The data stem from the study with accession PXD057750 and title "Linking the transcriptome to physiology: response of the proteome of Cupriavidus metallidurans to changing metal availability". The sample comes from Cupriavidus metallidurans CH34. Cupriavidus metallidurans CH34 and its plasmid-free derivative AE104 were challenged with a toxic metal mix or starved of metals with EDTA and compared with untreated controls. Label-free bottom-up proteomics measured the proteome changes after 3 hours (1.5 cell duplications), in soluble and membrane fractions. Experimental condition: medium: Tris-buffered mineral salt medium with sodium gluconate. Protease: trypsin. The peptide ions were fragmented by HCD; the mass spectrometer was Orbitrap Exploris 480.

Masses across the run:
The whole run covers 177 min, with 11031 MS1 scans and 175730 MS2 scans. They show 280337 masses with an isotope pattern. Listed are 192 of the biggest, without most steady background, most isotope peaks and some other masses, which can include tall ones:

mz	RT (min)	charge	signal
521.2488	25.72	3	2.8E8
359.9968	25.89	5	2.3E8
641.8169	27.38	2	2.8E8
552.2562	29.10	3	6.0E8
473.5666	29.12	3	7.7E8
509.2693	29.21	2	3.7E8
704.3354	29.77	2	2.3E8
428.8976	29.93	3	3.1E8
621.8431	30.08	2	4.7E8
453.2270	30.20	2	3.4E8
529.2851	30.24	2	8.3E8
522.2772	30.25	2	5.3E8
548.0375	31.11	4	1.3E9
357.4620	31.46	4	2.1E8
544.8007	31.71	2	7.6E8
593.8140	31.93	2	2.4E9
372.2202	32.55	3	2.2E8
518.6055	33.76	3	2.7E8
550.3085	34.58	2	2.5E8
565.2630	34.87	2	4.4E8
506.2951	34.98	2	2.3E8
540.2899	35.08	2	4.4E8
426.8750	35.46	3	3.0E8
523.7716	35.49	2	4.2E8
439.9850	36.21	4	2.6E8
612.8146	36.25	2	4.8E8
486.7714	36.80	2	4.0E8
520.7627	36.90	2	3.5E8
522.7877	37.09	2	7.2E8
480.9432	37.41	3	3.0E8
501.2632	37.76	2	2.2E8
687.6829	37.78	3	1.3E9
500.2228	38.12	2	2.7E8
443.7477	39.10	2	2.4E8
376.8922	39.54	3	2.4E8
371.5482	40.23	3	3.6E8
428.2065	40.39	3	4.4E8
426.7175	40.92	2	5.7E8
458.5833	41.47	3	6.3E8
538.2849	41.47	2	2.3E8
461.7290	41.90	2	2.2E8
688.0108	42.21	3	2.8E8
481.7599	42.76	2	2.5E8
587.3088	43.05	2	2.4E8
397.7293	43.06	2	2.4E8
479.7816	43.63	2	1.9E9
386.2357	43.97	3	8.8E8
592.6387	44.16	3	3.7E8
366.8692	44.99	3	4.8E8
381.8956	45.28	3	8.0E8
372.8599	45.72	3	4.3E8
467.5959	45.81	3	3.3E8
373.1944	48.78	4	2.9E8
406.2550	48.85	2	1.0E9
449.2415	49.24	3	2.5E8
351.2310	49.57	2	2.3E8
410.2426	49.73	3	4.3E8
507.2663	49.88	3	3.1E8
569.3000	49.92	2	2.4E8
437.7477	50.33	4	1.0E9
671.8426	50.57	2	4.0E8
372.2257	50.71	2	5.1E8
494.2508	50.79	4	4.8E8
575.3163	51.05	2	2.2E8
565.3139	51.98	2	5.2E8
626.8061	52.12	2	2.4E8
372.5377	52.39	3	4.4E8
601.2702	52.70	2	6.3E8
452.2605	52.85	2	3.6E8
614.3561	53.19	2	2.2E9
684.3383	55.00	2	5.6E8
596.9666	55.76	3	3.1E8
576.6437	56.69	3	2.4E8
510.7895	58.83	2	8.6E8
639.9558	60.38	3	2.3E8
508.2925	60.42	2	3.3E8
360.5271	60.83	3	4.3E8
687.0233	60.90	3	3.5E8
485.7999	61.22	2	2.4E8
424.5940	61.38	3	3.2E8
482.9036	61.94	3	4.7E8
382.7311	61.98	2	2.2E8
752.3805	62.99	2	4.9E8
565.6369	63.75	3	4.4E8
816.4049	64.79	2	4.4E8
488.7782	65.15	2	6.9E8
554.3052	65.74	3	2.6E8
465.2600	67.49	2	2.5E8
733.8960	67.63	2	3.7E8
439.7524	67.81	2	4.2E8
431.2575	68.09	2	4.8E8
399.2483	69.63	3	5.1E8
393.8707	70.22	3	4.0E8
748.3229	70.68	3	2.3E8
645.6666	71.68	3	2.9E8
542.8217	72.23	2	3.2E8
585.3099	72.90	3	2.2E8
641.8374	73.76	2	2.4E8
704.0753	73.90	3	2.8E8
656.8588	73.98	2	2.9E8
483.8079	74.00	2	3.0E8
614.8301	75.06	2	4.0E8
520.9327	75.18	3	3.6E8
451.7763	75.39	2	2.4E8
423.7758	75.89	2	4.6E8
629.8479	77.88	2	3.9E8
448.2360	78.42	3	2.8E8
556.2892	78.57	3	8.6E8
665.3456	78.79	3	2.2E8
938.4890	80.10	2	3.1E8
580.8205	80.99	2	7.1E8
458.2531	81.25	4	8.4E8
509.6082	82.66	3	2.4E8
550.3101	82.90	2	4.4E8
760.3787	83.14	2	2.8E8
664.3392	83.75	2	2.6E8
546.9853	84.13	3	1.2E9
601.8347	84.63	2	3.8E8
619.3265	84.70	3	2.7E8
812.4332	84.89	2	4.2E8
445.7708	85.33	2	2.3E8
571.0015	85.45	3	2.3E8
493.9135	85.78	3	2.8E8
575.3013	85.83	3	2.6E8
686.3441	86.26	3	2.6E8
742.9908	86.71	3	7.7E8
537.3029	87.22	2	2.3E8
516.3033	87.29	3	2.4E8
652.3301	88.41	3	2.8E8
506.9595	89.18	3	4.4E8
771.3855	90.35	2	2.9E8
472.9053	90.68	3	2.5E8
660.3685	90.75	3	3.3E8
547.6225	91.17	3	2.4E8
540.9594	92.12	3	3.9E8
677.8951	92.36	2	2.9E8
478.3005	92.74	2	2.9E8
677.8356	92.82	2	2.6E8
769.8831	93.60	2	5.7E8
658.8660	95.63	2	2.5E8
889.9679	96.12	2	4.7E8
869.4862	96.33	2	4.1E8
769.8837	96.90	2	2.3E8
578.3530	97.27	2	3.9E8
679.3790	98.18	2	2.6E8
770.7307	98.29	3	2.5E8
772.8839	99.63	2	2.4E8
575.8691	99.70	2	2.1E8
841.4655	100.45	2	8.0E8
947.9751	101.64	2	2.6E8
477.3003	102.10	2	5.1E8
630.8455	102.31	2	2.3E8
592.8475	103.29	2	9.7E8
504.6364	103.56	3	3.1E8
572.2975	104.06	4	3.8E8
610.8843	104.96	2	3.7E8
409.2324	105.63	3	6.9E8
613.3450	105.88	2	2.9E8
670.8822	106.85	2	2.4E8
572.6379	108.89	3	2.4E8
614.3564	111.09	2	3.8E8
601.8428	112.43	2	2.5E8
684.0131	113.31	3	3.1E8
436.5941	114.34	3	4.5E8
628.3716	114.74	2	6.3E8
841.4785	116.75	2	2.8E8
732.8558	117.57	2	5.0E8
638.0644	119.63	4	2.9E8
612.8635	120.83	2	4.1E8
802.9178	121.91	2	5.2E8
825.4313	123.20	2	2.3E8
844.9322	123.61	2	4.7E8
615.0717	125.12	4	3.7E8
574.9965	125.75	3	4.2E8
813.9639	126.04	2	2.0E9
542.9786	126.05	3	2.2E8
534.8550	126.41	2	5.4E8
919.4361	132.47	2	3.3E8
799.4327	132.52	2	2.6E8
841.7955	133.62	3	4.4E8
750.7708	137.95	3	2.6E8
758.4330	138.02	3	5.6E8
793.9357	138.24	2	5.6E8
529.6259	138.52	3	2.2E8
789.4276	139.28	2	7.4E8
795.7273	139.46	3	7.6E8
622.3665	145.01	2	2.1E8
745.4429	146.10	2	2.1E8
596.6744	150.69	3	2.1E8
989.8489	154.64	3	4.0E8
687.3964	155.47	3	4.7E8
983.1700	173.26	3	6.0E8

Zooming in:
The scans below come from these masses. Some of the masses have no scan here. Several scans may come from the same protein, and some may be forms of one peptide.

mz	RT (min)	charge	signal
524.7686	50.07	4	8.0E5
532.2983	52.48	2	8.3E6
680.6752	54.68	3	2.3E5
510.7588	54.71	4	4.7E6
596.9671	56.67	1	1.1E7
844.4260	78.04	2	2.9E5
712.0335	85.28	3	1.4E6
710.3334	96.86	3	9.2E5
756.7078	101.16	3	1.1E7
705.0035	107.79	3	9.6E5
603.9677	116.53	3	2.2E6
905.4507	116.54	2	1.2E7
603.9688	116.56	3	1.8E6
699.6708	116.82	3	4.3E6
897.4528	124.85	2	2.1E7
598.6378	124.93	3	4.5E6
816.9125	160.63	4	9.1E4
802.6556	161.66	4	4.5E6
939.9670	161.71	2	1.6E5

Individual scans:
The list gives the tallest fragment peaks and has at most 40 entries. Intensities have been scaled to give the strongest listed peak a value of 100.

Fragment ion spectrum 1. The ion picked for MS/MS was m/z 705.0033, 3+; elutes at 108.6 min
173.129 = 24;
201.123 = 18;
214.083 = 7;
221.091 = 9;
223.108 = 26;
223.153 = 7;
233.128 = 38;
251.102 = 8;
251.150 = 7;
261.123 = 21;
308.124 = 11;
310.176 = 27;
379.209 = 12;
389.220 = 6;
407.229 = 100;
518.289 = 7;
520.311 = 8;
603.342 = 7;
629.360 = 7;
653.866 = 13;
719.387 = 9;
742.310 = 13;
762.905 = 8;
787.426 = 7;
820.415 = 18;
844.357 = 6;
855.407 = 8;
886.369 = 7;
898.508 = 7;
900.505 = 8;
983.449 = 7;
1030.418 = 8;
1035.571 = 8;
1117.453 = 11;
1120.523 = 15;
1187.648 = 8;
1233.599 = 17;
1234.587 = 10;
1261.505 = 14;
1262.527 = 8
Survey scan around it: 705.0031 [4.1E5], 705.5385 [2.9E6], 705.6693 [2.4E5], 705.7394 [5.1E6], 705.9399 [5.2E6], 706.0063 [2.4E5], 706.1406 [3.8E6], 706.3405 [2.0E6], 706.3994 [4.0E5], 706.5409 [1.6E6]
Candidate: MM(ox)FATPC(cam)APYTVNPVLER (35%) or M(ox)MFATPC(cam)APYTVNPVLER (25%)
Fragment annotation under the best match: 1187.648 y10

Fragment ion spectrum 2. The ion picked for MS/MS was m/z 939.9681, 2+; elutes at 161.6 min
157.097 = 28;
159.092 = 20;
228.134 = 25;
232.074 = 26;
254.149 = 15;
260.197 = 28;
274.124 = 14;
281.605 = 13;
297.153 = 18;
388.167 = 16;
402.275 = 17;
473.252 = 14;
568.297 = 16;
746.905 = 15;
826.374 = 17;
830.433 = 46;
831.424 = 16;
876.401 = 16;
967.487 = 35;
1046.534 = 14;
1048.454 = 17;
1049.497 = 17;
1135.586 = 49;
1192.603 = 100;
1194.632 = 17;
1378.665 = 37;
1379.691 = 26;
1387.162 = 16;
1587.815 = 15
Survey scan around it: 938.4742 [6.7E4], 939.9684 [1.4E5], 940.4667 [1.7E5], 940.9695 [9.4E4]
Candidate: GVAC(cam)LWGPAHGGANEAALK (99%)
Fragment annotation: 260.197 y2, 402.275 y4, 830.433 y9, 967.487 y10, 1135.586 y12, 568.297 y12^2+, 1192.603 y13, 157.097 b2, 228.134 b3, 388.167 b4, 1049.497 b10, 232.074 AC(cam) internal, 274.124 C(cam)L internal, 159.092 imm. W

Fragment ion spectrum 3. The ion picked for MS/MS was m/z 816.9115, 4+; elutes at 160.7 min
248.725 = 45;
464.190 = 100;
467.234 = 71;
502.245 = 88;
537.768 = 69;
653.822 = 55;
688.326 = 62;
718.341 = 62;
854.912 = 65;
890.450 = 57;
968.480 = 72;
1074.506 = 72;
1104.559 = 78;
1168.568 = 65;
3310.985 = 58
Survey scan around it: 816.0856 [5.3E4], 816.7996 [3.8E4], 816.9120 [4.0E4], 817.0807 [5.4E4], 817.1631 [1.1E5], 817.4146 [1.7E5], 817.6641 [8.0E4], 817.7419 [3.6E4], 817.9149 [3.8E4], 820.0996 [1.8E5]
Candidate: LAGSSGTNPFAAIAAGVAC(cam)LWGPAH(cam)GGANEAALK (25%) or LAGSSGTNPFAAIAAGVAC(cam)LWGPAHGGANEAALK(cam) (5%)
Fragment annotation under the best match: 854.912 y16^2+, 890.450 y17^2+, 968.480 y19^2+, 688.326 b8, 1074.506 b12

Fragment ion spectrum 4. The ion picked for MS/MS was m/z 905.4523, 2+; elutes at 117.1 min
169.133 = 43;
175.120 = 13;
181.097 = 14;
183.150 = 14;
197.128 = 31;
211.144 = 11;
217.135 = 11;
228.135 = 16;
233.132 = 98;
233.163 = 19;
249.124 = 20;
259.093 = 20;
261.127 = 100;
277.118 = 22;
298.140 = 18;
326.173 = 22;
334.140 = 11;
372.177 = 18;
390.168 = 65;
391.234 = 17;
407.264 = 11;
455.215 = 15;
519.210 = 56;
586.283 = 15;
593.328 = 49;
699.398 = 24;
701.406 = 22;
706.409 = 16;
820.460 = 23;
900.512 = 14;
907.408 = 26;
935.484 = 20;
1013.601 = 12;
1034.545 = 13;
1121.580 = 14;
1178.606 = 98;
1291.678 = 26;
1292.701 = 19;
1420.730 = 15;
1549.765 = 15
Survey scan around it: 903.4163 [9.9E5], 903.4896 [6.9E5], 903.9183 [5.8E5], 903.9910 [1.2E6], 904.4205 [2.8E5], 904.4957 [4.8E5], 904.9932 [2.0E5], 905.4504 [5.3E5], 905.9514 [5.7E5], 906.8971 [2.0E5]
Candidate: M(ox)LEEIGSVDNIGEFIK (99%)
Fragment annotation: 407.264 y3, 593.328 y5, 706.409 y6, 820.460 y7, 935.484 y8, 1034.545 y9, 1121.580 y10, 1178.606 y11, 1291.678 y12, 1420.730 y13, 1549.765 y14, 261.127 b2, 390.168 b3, 519.210 b4, 197.128 b2-CH4SO, 326.173 b3-CH4SO, 455.215 b4-CH4SO, 233.132 a2, 228.135 NI internal, 249.124 EF-CO internal, 259.093 EE internal, 277.118 EF internal, 334.140 GEF internal, 372.177 LEE internal

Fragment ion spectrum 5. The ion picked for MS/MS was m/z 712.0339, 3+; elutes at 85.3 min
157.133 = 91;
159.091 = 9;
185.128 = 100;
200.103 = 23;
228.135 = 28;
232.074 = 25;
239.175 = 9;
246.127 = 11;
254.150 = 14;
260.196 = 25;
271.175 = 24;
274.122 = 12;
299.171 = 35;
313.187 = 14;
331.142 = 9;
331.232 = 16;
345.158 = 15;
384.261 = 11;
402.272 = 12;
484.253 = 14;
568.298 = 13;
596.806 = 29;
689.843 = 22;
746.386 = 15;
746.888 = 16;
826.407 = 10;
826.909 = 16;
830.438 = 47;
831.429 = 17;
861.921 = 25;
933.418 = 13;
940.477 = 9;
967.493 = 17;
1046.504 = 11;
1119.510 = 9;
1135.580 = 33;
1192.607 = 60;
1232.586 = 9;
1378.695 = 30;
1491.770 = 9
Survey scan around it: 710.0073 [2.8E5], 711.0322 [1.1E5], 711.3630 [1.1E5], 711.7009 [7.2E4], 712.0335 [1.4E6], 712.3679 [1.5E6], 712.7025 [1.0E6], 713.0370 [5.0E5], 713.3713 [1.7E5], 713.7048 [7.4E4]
Compared with scan 2, the neutral mass is about 255.16 Da heavier. Recurring here: scan 2's y2, y4, y9, y10, y12, y12^2+ and y13.
Candidate: IAAGVAC(cam)LWGPAHGGANEAALK (99%)
Fragment annotation: 260.196 y2, 331.232 y3, 402.272 y4, 830.438 y9, 967.493 y10, 484.253 y10^2+, 1135.580 y12, 568.298 y12^2+, 1192.607 y13, 596.806 y13^2+, 1378.695 y14, 689.843 y14^2+, 1491.770 y15, 746.386 y15^2+, 826.407 y16^2+, 861.921 y17^2+, 185.128 b2, 313.187 b4, 384.261 y4-H2O, 157.133 a2, 200.103 AAG internal, 228.135 AGV internal, 232.074 AC(cam) internal, 246.127 C(cam)L-CO internal, 274.122 C(cam)L internal, 299.171 AAGV internal, 331.142 VAC(cam) internal, 345.158 AC(cam)L internal, 159.091 imm. W, 746.888 y15^2+ isotope, 826.909 y16^2+ isotope

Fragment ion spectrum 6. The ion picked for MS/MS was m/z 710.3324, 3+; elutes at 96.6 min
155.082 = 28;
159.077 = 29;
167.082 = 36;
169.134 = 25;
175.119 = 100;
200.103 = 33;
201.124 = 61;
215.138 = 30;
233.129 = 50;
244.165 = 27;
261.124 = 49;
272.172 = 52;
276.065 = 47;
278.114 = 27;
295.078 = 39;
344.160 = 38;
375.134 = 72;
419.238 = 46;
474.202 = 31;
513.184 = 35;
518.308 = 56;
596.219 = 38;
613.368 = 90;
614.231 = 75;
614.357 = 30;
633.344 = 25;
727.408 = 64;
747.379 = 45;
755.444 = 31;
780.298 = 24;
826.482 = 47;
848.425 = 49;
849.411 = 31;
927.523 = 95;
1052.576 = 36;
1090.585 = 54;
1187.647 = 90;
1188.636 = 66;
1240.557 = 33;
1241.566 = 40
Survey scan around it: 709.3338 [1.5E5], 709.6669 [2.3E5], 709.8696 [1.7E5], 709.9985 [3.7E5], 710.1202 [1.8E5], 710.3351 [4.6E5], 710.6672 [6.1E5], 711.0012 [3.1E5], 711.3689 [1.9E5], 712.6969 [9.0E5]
Candidate: M(ox)M(ox)FATPC(cam)APYTVNPVLER (99%)
Fragment annotation: 175.119 y1, 613.368 y5, 727.408 y6, 826.482 y7, 927.523 y8, 1090.585 y9, 1187.647 y10, 295.078 b2, 513.184 b4, 614.231 b5, 596.219 b5-H2O

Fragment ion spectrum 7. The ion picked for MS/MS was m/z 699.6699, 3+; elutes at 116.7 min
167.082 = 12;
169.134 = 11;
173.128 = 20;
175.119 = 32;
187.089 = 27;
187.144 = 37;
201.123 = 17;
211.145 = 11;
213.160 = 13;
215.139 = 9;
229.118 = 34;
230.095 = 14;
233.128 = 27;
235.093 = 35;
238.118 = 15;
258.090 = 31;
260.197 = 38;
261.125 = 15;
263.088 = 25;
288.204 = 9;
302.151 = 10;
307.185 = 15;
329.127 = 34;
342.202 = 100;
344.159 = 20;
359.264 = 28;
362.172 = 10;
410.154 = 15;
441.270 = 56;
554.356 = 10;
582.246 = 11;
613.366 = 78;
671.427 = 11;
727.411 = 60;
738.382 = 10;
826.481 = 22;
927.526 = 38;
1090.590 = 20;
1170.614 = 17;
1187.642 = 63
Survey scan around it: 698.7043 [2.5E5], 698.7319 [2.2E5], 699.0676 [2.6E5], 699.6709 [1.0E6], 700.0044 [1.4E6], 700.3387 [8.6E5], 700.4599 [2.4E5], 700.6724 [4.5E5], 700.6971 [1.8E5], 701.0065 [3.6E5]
Compared with scan 6, this peptide measures about 31.99 Da lighter. The peaks in common include that scan's y1, y5, y6, y7, y8, y9 and y10. Moved by the same mass: scan 6's b2 to 263.088, b5 to 582.246.
Candidate: MMFATPC(cam)APYTVNPVLER (99%)
Fragment annotation: 175.119 y1, 613.366 y5, 307.185 y5^2+, 727.411 y6, 826.481 y7, 927.526 y8, 1090.590 y9, 1187.642 y10, 263.088 b2, 410.154 b3, 582.246 b5, 1170.614 y10-NH3, 235.093 a2, 173.128 TV-CO internal, 201.123 TV internal, 213.160 VL internal, 230.095 PC(cam)-CO internal, 233.128 PY-CO internal, 258.090 PC(cam) internal, 261.125 PY internal, 329.127 PC(cam)A internal, 342.202 VLE internal, 344.159 PYT-H2O internal, 362.172 PYT internal

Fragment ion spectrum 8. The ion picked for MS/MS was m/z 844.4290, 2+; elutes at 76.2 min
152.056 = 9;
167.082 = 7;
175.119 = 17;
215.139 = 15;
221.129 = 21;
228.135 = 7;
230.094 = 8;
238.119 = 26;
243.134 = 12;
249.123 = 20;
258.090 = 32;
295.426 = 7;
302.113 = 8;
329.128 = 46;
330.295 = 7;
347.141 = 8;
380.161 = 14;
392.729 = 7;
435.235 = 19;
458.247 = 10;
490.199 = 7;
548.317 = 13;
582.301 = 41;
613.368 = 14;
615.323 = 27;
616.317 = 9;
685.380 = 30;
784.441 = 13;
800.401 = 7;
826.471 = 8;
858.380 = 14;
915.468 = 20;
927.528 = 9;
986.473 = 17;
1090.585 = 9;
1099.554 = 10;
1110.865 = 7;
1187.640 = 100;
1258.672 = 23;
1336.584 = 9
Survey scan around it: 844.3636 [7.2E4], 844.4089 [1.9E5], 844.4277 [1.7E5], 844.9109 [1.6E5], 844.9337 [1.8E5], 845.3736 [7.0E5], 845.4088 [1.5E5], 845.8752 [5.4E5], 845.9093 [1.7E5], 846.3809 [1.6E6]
Compared with scan 7, the neutral mass is about 409.14 Da lighter. Recurring here: scan 7's y1, y5, y7, y8, y9 and y10.
Candidate: ATPC(cam)APYTVNPVLER (99%)
Fragment annotation: 175.119 y1, 613.368 y5, 826.471 y7, 927.528 y8, 1090.585 y9, 1187.640 y10, 1258.672 y11, 800.401 y14-NH3^2+, 329.128 PC(cam)A internal

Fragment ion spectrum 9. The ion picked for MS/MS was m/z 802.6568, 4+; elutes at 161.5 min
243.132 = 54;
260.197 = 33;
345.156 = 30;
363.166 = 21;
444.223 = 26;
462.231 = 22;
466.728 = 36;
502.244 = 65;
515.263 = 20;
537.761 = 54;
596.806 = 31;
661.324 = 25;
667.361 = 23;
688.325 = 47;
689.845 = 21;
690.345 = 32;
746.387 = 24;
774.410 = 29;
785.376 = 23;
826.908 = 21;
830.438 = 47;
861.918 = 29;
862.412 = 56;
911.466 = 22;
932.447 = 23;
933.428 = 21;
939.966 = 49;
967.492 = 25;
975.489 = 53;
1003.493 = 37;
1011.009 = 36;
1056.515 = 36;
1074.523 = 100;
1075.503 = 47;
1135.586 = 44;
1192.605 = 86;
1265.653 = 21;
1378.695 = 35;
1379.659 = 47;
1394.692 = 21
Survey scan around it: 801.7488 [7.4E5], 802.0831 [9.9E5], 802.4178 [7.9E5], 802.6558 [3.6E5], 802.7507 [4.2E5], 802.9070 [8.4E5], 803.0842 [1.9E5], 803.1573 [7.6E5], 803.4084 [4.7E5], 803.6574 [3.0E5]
Compared with scan 5, this peptide measures about 1073.52 Da heavier. The peaks in common include scan 5's y10, y12, y13, y13^2+, y14, y14^2+, y15^2+ and y17^2+.
Candidate: LAGSSGTNPFAAIAAGVAC(cam)LWGPAHGGANEAALK (99%)
Fragment annotation: 260.197 y2, 830.438 y9, 967.492 y10, 1135.586 y12, 1192.605 y13, 596.806 y13^2+, 1378.695 y14, 689.845 y14^2+, 746.387 y15^2+, 861.918 y17^2+, 911.466 y18^2+, 939.966 y19^2+, 975.489 y20^2+, 1011.009 y21^2+, 688.325 b8, 785.376 b9, 932.447 b10, 1003.493 b11, 1074.523 b12, 1056.515 b12-H2O, 345.156 AC(cam)L internal, 690.345 y14^2+ isotope

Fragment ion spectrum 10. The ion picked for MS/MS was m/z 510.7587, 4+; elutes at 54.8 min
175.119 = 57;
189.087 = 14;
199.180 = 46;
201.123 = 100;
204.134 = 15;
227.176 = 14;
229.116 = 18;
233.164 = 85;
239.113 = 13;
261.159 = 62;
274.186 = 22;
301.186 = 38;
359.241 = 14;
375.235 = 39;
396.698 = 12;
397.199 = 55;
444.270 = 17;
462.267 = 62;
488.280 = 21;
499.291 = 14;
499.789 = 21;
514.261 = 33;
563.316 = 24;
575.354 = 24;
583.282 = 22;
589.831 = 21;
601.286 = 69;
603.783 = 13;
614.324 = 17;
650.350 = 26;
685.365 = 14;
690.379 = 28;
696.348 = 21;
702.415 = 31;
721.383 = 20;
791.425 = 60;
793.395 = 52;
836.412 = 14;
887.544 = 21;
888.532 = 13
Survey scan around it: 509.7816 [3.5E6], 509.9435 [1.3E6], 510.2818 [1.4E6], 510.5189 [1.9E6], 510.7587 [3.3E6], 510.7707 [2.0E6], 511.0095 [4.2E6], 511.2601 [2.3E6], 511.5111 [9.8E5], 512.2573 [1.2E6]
Candidate: IFILHADHEQN(deam)ASTSTVR (95%)
Fragment annotation: 175.119 y1, 274.186 y2, 375.235 y3, 462.267 y4, 563.316 y5, 650.350 y6, 721.383 y7, 836.412 y8, 261.159 b2, 233.164 a2

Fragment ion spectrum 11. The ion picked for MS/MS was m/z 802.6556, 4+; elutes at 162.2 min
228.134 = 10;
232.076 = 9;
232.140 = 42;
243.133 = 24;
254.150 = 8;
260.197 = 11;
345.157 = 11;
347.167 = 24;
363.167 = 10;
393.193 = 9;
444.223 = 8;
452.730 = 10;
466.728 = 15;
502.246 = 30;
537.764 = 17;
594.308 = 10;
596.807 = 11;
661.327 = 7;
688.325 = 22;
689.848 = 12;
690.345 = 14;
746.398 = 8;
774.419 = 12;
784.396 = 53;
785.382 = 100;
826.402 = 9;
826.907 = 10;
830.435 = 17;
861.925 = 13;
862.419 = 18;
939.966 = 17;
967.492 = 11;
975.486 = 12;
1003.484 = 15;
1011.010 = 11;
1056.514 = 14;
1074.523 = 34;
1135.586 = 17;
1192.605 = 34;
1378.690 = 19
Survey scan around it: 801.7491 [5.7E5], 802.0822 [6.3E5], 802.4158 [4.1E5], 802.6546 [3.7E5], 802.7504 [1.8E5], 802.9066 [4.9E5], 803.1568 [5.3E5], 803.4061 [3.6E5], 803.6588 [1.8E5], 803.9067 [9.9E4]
Same precursor as scan 9. Recurring here: scan 9's y13^2+, y14, y14^2+, y15^2+, y17^2+, y19^2+, y20^2+ and y21^2+.
Candidate: LAGSSGTNPFAAIAAGVAC(cam)LWGPAHGGANEAALK (90%)
Fragment annotation: 260.197 y2, 830.435 y9, 967.492 y10, 1135.586 y12, 1192.605 y13, 596.807 y13^2+, 1378.690 y14, 689.848 y14^2+, 746.398 y15^2+, 826.402 y16^2+, 861.925 y17^2+, 939.966 y19^2+, 975.486 y20^2+, 1011.010 y21^2+, 688.325 b8, 785.382 b9, 1003.484 b11, 1074.523 b12, 1056.514 b12-H2O, 228.134 AGV internal, 232.076 AC(cam) internal, 345.157 AC(cam)L internal, 690.345 y14^2+ isotope, 826.907 y16^2+ isotope, 862.419 y17^2+ isotope

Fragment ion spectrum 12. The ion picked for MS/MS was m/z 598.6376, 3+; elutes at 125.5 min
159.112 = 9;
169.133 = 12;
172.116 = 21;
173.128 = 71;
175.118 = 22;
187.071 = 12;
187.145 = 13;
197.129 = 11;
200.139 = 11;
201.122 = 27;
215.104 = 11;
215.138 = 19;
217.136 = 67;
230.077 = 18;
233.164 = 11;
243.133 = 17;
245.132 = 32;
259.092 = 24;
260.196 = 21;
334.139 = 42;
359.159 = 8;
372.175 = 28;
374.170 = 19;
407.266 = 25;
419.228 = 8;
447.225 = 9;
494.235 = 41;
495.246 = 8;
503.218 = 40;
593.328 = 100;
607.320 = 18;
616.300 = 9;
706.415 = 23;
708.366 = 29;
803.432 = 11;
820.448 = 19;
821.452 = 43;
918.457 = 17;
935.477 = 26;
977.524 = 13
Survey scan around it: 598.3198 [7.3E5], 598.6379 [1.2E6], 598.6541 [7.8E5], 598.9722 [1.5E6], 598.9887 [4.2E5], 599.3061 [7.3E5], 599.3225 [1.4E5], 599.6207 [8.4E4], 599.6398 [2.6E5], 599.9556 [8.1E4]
Relative to scan 4, the neutral mass is about 16.00 Da lighter. Shared peaks include that scan's y3, y5, y6, y7 and y8. Shifted by that mass: that scan's b2 to 245.132, b3 to 374.170, b4 to 503.218.
Candidate: MLEEIGSVDNIGEFIK (99%)
Fragment annotation: 260.196 y2, 407.266 y3, 593.328 y5, 706.415 y6, 820.448 y7, 935.477 y8, 245.132 b2, 374.170 b3, 503.218 b4, 616.300 b5, 803.432 y7-NH3, 918.457 y8-NH3, 217.136 a2, 187.071 GE internal, 215.104 VD internal, 215.138 LE-CO internal, 230.077 DN internal, 243.133 LE internal, 259.092 EE internal, 334.139 GEF internal, 359.159 GSVD internal, 372.175 LEE internal, 447.225 IGEF internal
Probably mixed in: SIATSIDQGVLTIGFDR [z=3] - 175.118 y1, 201.122 b2, 494.235 y4, 607.320 y5, 708.366 y6, 821.452 y7

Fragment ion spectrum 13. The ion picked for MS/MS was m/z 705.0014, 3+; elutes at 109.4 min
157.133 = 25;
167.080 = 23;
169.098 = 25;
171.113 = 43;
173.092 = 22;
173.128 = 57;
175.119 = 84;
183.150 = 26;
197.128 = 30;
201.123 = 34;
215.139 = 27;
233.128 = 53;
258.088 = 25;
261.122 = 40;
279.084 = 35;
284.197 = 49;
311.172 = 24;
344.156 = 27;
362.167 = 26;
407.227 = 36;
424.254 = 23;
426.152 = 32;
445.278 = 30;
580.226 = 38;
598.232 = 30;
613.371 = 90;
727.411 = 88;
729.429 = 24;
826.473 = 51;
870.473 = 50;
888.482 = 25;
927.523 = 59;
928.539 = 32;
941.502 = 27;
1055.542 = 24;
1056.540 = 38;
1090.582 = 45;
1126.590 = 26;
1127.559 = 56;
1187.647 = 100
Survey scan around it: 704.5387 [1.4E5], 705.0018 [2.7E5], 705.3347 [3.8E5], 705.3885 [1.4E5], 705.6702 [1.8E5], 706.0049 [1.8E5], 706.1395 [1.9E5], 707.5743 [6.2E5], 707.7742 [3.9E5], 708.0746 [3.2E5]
Relative to scan 6, the neutral mass is about 15.99 Da lighter. Shared peaks include that scan's y1, y5, y6, y7, y8, y9 and y10. Shifted by that mass: scan 6's b2 to 279.084, b5 to 598.232.
Candidate: M(ox)MFATPC(cam)APYTVNPVLER (55%) or MM(ox)FATPC(cam)APYTVNPVLER (40%)
Fragment annotation under the best match: 175.119 y1, 613.371 y5, 727.411 y6, 826.473 y7, 927.523 y8, 1090.582 y9, 1187.647 y10, 279.084 b2, 426.152 b3, 598.232 b5, 580.226 b5-H2O, 169.098 AP internal, 173.092 AT internal, 173.128 TV-CO internal, 197.128 PV internal, 201.123 TV internal, 233.128 PY-CO internal, 261.122 PY internal, 311.172 VNP internal, 424.254 NPVL internal

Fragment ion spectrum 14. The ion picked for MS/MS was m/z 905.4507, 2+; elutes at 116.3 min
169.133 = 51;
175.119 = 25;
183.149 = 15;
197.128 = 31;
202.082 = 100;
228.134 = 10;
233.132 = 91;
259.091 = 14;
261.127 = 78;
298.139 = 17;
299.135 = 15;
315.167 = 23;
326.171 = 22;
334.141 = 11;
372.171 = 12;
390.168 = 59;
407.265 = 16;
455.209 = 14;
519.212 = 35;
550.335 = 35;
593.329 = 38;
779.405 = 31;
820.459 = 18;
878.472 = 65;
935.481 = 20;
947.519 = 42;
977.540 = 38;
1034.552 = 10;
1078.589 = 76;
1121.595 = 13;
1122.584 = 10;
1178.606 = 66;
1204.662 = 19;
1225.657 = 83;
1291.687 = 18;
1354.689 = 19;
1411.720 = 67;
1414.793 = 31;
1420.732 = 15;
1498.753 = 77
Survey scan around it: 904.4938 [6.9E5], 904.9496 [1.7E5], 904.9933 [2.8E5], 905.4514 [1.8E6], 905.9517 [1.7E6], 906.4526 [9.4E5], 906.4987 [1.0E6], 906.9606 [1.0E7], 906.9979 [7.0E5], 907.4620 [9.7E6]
Same precursor as scan 4. Recurring here: that scan's y3, y5, y7, y8, y9, y11, y12 and y13.
Candidate: M(ox)LEEIGSVDNIGEFIK (99%)
Fragment annotation: 407.265 y3, 593.329 y5, 820.459 y7, 935.481 y8, 1034.552 y9, 1178.606 y11, 1291.687 y12, 1420.732 y13, 261.127 b2, 390.168 b3, 519.212 b4, 197.128 b2-CH4SO, 326.171 b3-CH4SO, 233.132 a2, 334.141 GEF internal

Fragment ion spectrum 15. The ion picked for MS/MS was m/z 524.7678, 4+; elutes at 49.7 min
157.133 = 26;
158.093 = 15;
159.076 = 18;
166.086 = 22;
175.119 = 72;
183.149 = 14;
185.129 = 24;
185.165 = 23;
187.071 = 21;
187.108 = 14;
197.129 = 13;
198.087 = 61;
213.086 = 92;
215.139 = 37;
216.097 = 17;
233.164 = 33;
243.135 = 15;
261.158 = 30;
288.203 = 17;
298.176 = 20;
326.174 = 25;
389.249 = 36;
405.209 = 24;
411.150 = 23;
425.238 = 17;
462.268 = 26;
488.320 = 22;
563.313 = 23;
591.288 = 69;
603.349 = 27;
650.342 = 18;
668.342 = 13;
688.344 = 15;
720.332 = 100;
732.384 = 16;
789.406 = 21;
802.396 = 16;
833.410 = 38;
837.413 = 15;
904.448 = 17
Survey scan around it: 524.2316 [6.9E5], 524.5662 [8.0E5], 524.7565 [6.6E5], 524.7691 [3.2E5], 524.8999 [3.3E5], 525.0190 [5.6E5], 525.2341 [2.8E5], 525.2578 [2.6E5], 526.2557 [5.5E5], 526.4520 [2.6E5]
Candidate: IFILHADH(cam)EQNASTSTVR (15%) or IFILH(cam)ADHEQNASTSTVR (15%)
Fragment annotation under the best match: 175.119 y1, 462.268 y4, 563.313 y5, 650.342 y6, 261.158 b2, 688.344 b11^2+, 158.093 y1-NH3, 233.164 a2

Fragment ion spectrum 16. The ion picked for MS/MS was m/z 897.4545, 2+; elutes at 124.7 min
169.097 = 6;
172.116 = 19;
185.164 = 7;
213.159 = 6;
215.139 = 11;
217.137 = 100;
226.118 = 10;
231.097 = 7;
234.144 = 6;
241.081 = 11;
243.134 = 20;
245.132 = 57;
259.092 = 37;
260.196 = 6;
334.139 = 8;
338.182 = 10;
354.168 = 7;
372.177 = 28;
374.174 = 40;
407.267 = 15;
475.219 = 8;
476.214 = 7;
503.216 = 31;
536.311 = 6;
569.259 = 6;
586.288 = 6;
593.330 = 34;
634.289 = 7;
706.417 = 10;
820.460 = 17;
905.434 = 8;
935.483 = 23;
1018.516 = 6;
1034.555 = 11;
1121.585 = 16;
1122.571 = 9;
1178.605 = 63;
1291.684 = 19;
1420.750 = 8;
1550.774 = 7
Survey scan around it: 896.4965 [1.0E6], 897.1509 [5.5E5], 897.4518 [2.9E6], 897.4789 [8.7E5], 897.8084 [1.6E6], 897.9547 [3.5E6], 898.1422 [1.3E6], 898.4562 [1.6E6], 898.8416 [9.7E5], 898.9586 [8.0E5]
Same neutral mass as scan 12, in a different charge state. Shared peaks include that scan's b3, b4, y2, y3, y5, y6, y7 and y8.
Candidate: MLEEIGSVDNIGEFIK (99%)
Fragment annotation: 260.196 y2, 407.267 y3, 536.311 y4, 593.330 y5, 706.417 y6, 820.460 y7, 935.483 y8, 1034.555 y9, 1121.585 y10, 1178.605 y11, 1291.684 y12, 1420.750 y13, 245.132 b2, 374.174 b3, 503.216 b4, 217.137 a2, 475.219 a4, 215.139 LE-CO internal, 231.097 EE-CO internal, 241.081 EE-H2O internal, 243.134 LE internal, 259.092 EE internal, 334.139 GEF internal, 354.168 LEE-H2O internal, 372.177 LEE internal

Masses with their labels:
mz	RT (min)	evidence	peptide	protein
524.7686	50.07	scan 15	IFILHADH(cam)EQNASTSTVR (only a guess)	gltA, if the peptide is right
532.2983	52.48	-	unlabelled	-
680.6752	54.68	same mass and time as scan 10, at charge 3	IFILHADHEQN(deam)ASTSTVR	gltA
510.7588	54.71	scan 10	IFILHADHEQN(deam)ASTSTVR	gltA
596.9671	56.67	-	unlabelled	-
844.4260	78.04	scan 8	ATPC(cam)APYTVNPVLER	gltA
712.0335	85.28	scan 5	IAAGVAC(cam)LWGPAHGGANEAALK	gltA
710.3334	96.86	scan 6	M(ox)M(ox)FATPC(cam)APYTVNPVLER	gltA
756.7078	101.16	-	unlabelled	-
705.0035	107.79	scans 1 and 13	M(ox)MFATPC(cam)APYTVNPVLER (site uncertain)	gltA
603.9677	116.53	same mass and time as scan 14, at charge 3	M(ox)LEEIGSVDNIGEFIK	gltA
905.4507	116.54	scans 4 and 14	M(ox)LEEIGSVDNIGEFIK	gltA
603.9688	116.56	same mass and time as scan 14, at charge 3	M(ox)LEEIGSVDNIGEFIK	gltA
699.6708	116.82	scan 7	MMFATPC(cam)APYTVNPVLER	gltA
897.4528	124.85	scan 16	MLEEIGSVDNIGEFIK	gltA
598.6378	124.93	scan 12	MLEEIGSVDNIGEFIK	gltA
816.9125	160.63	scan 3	LAGSSGTNPFAAIAAGVAC(cam)LWGPAH(cam)GGANEAALK (only a guess)	gltA, if the peptide is right
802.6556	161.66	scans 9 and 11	LAGSSGTNPFAAIAAGVAC(cam)LWGPAHGGANEAALK	gltA
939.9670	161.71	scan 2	GVAC(cam)LWGPAHGGANEAALK	gltA

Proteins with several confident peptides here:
- Scans 2, 4, 5, 6, 7, 8, 9, 10, 11, 12, 13, 14 and 16: 7 peptides of Citrate synthase (gltA, Q1LKG8). These scans cover residues 205-222 and 227-294 of its 433 residues. Scans 1, 3 and 15 may belong here too.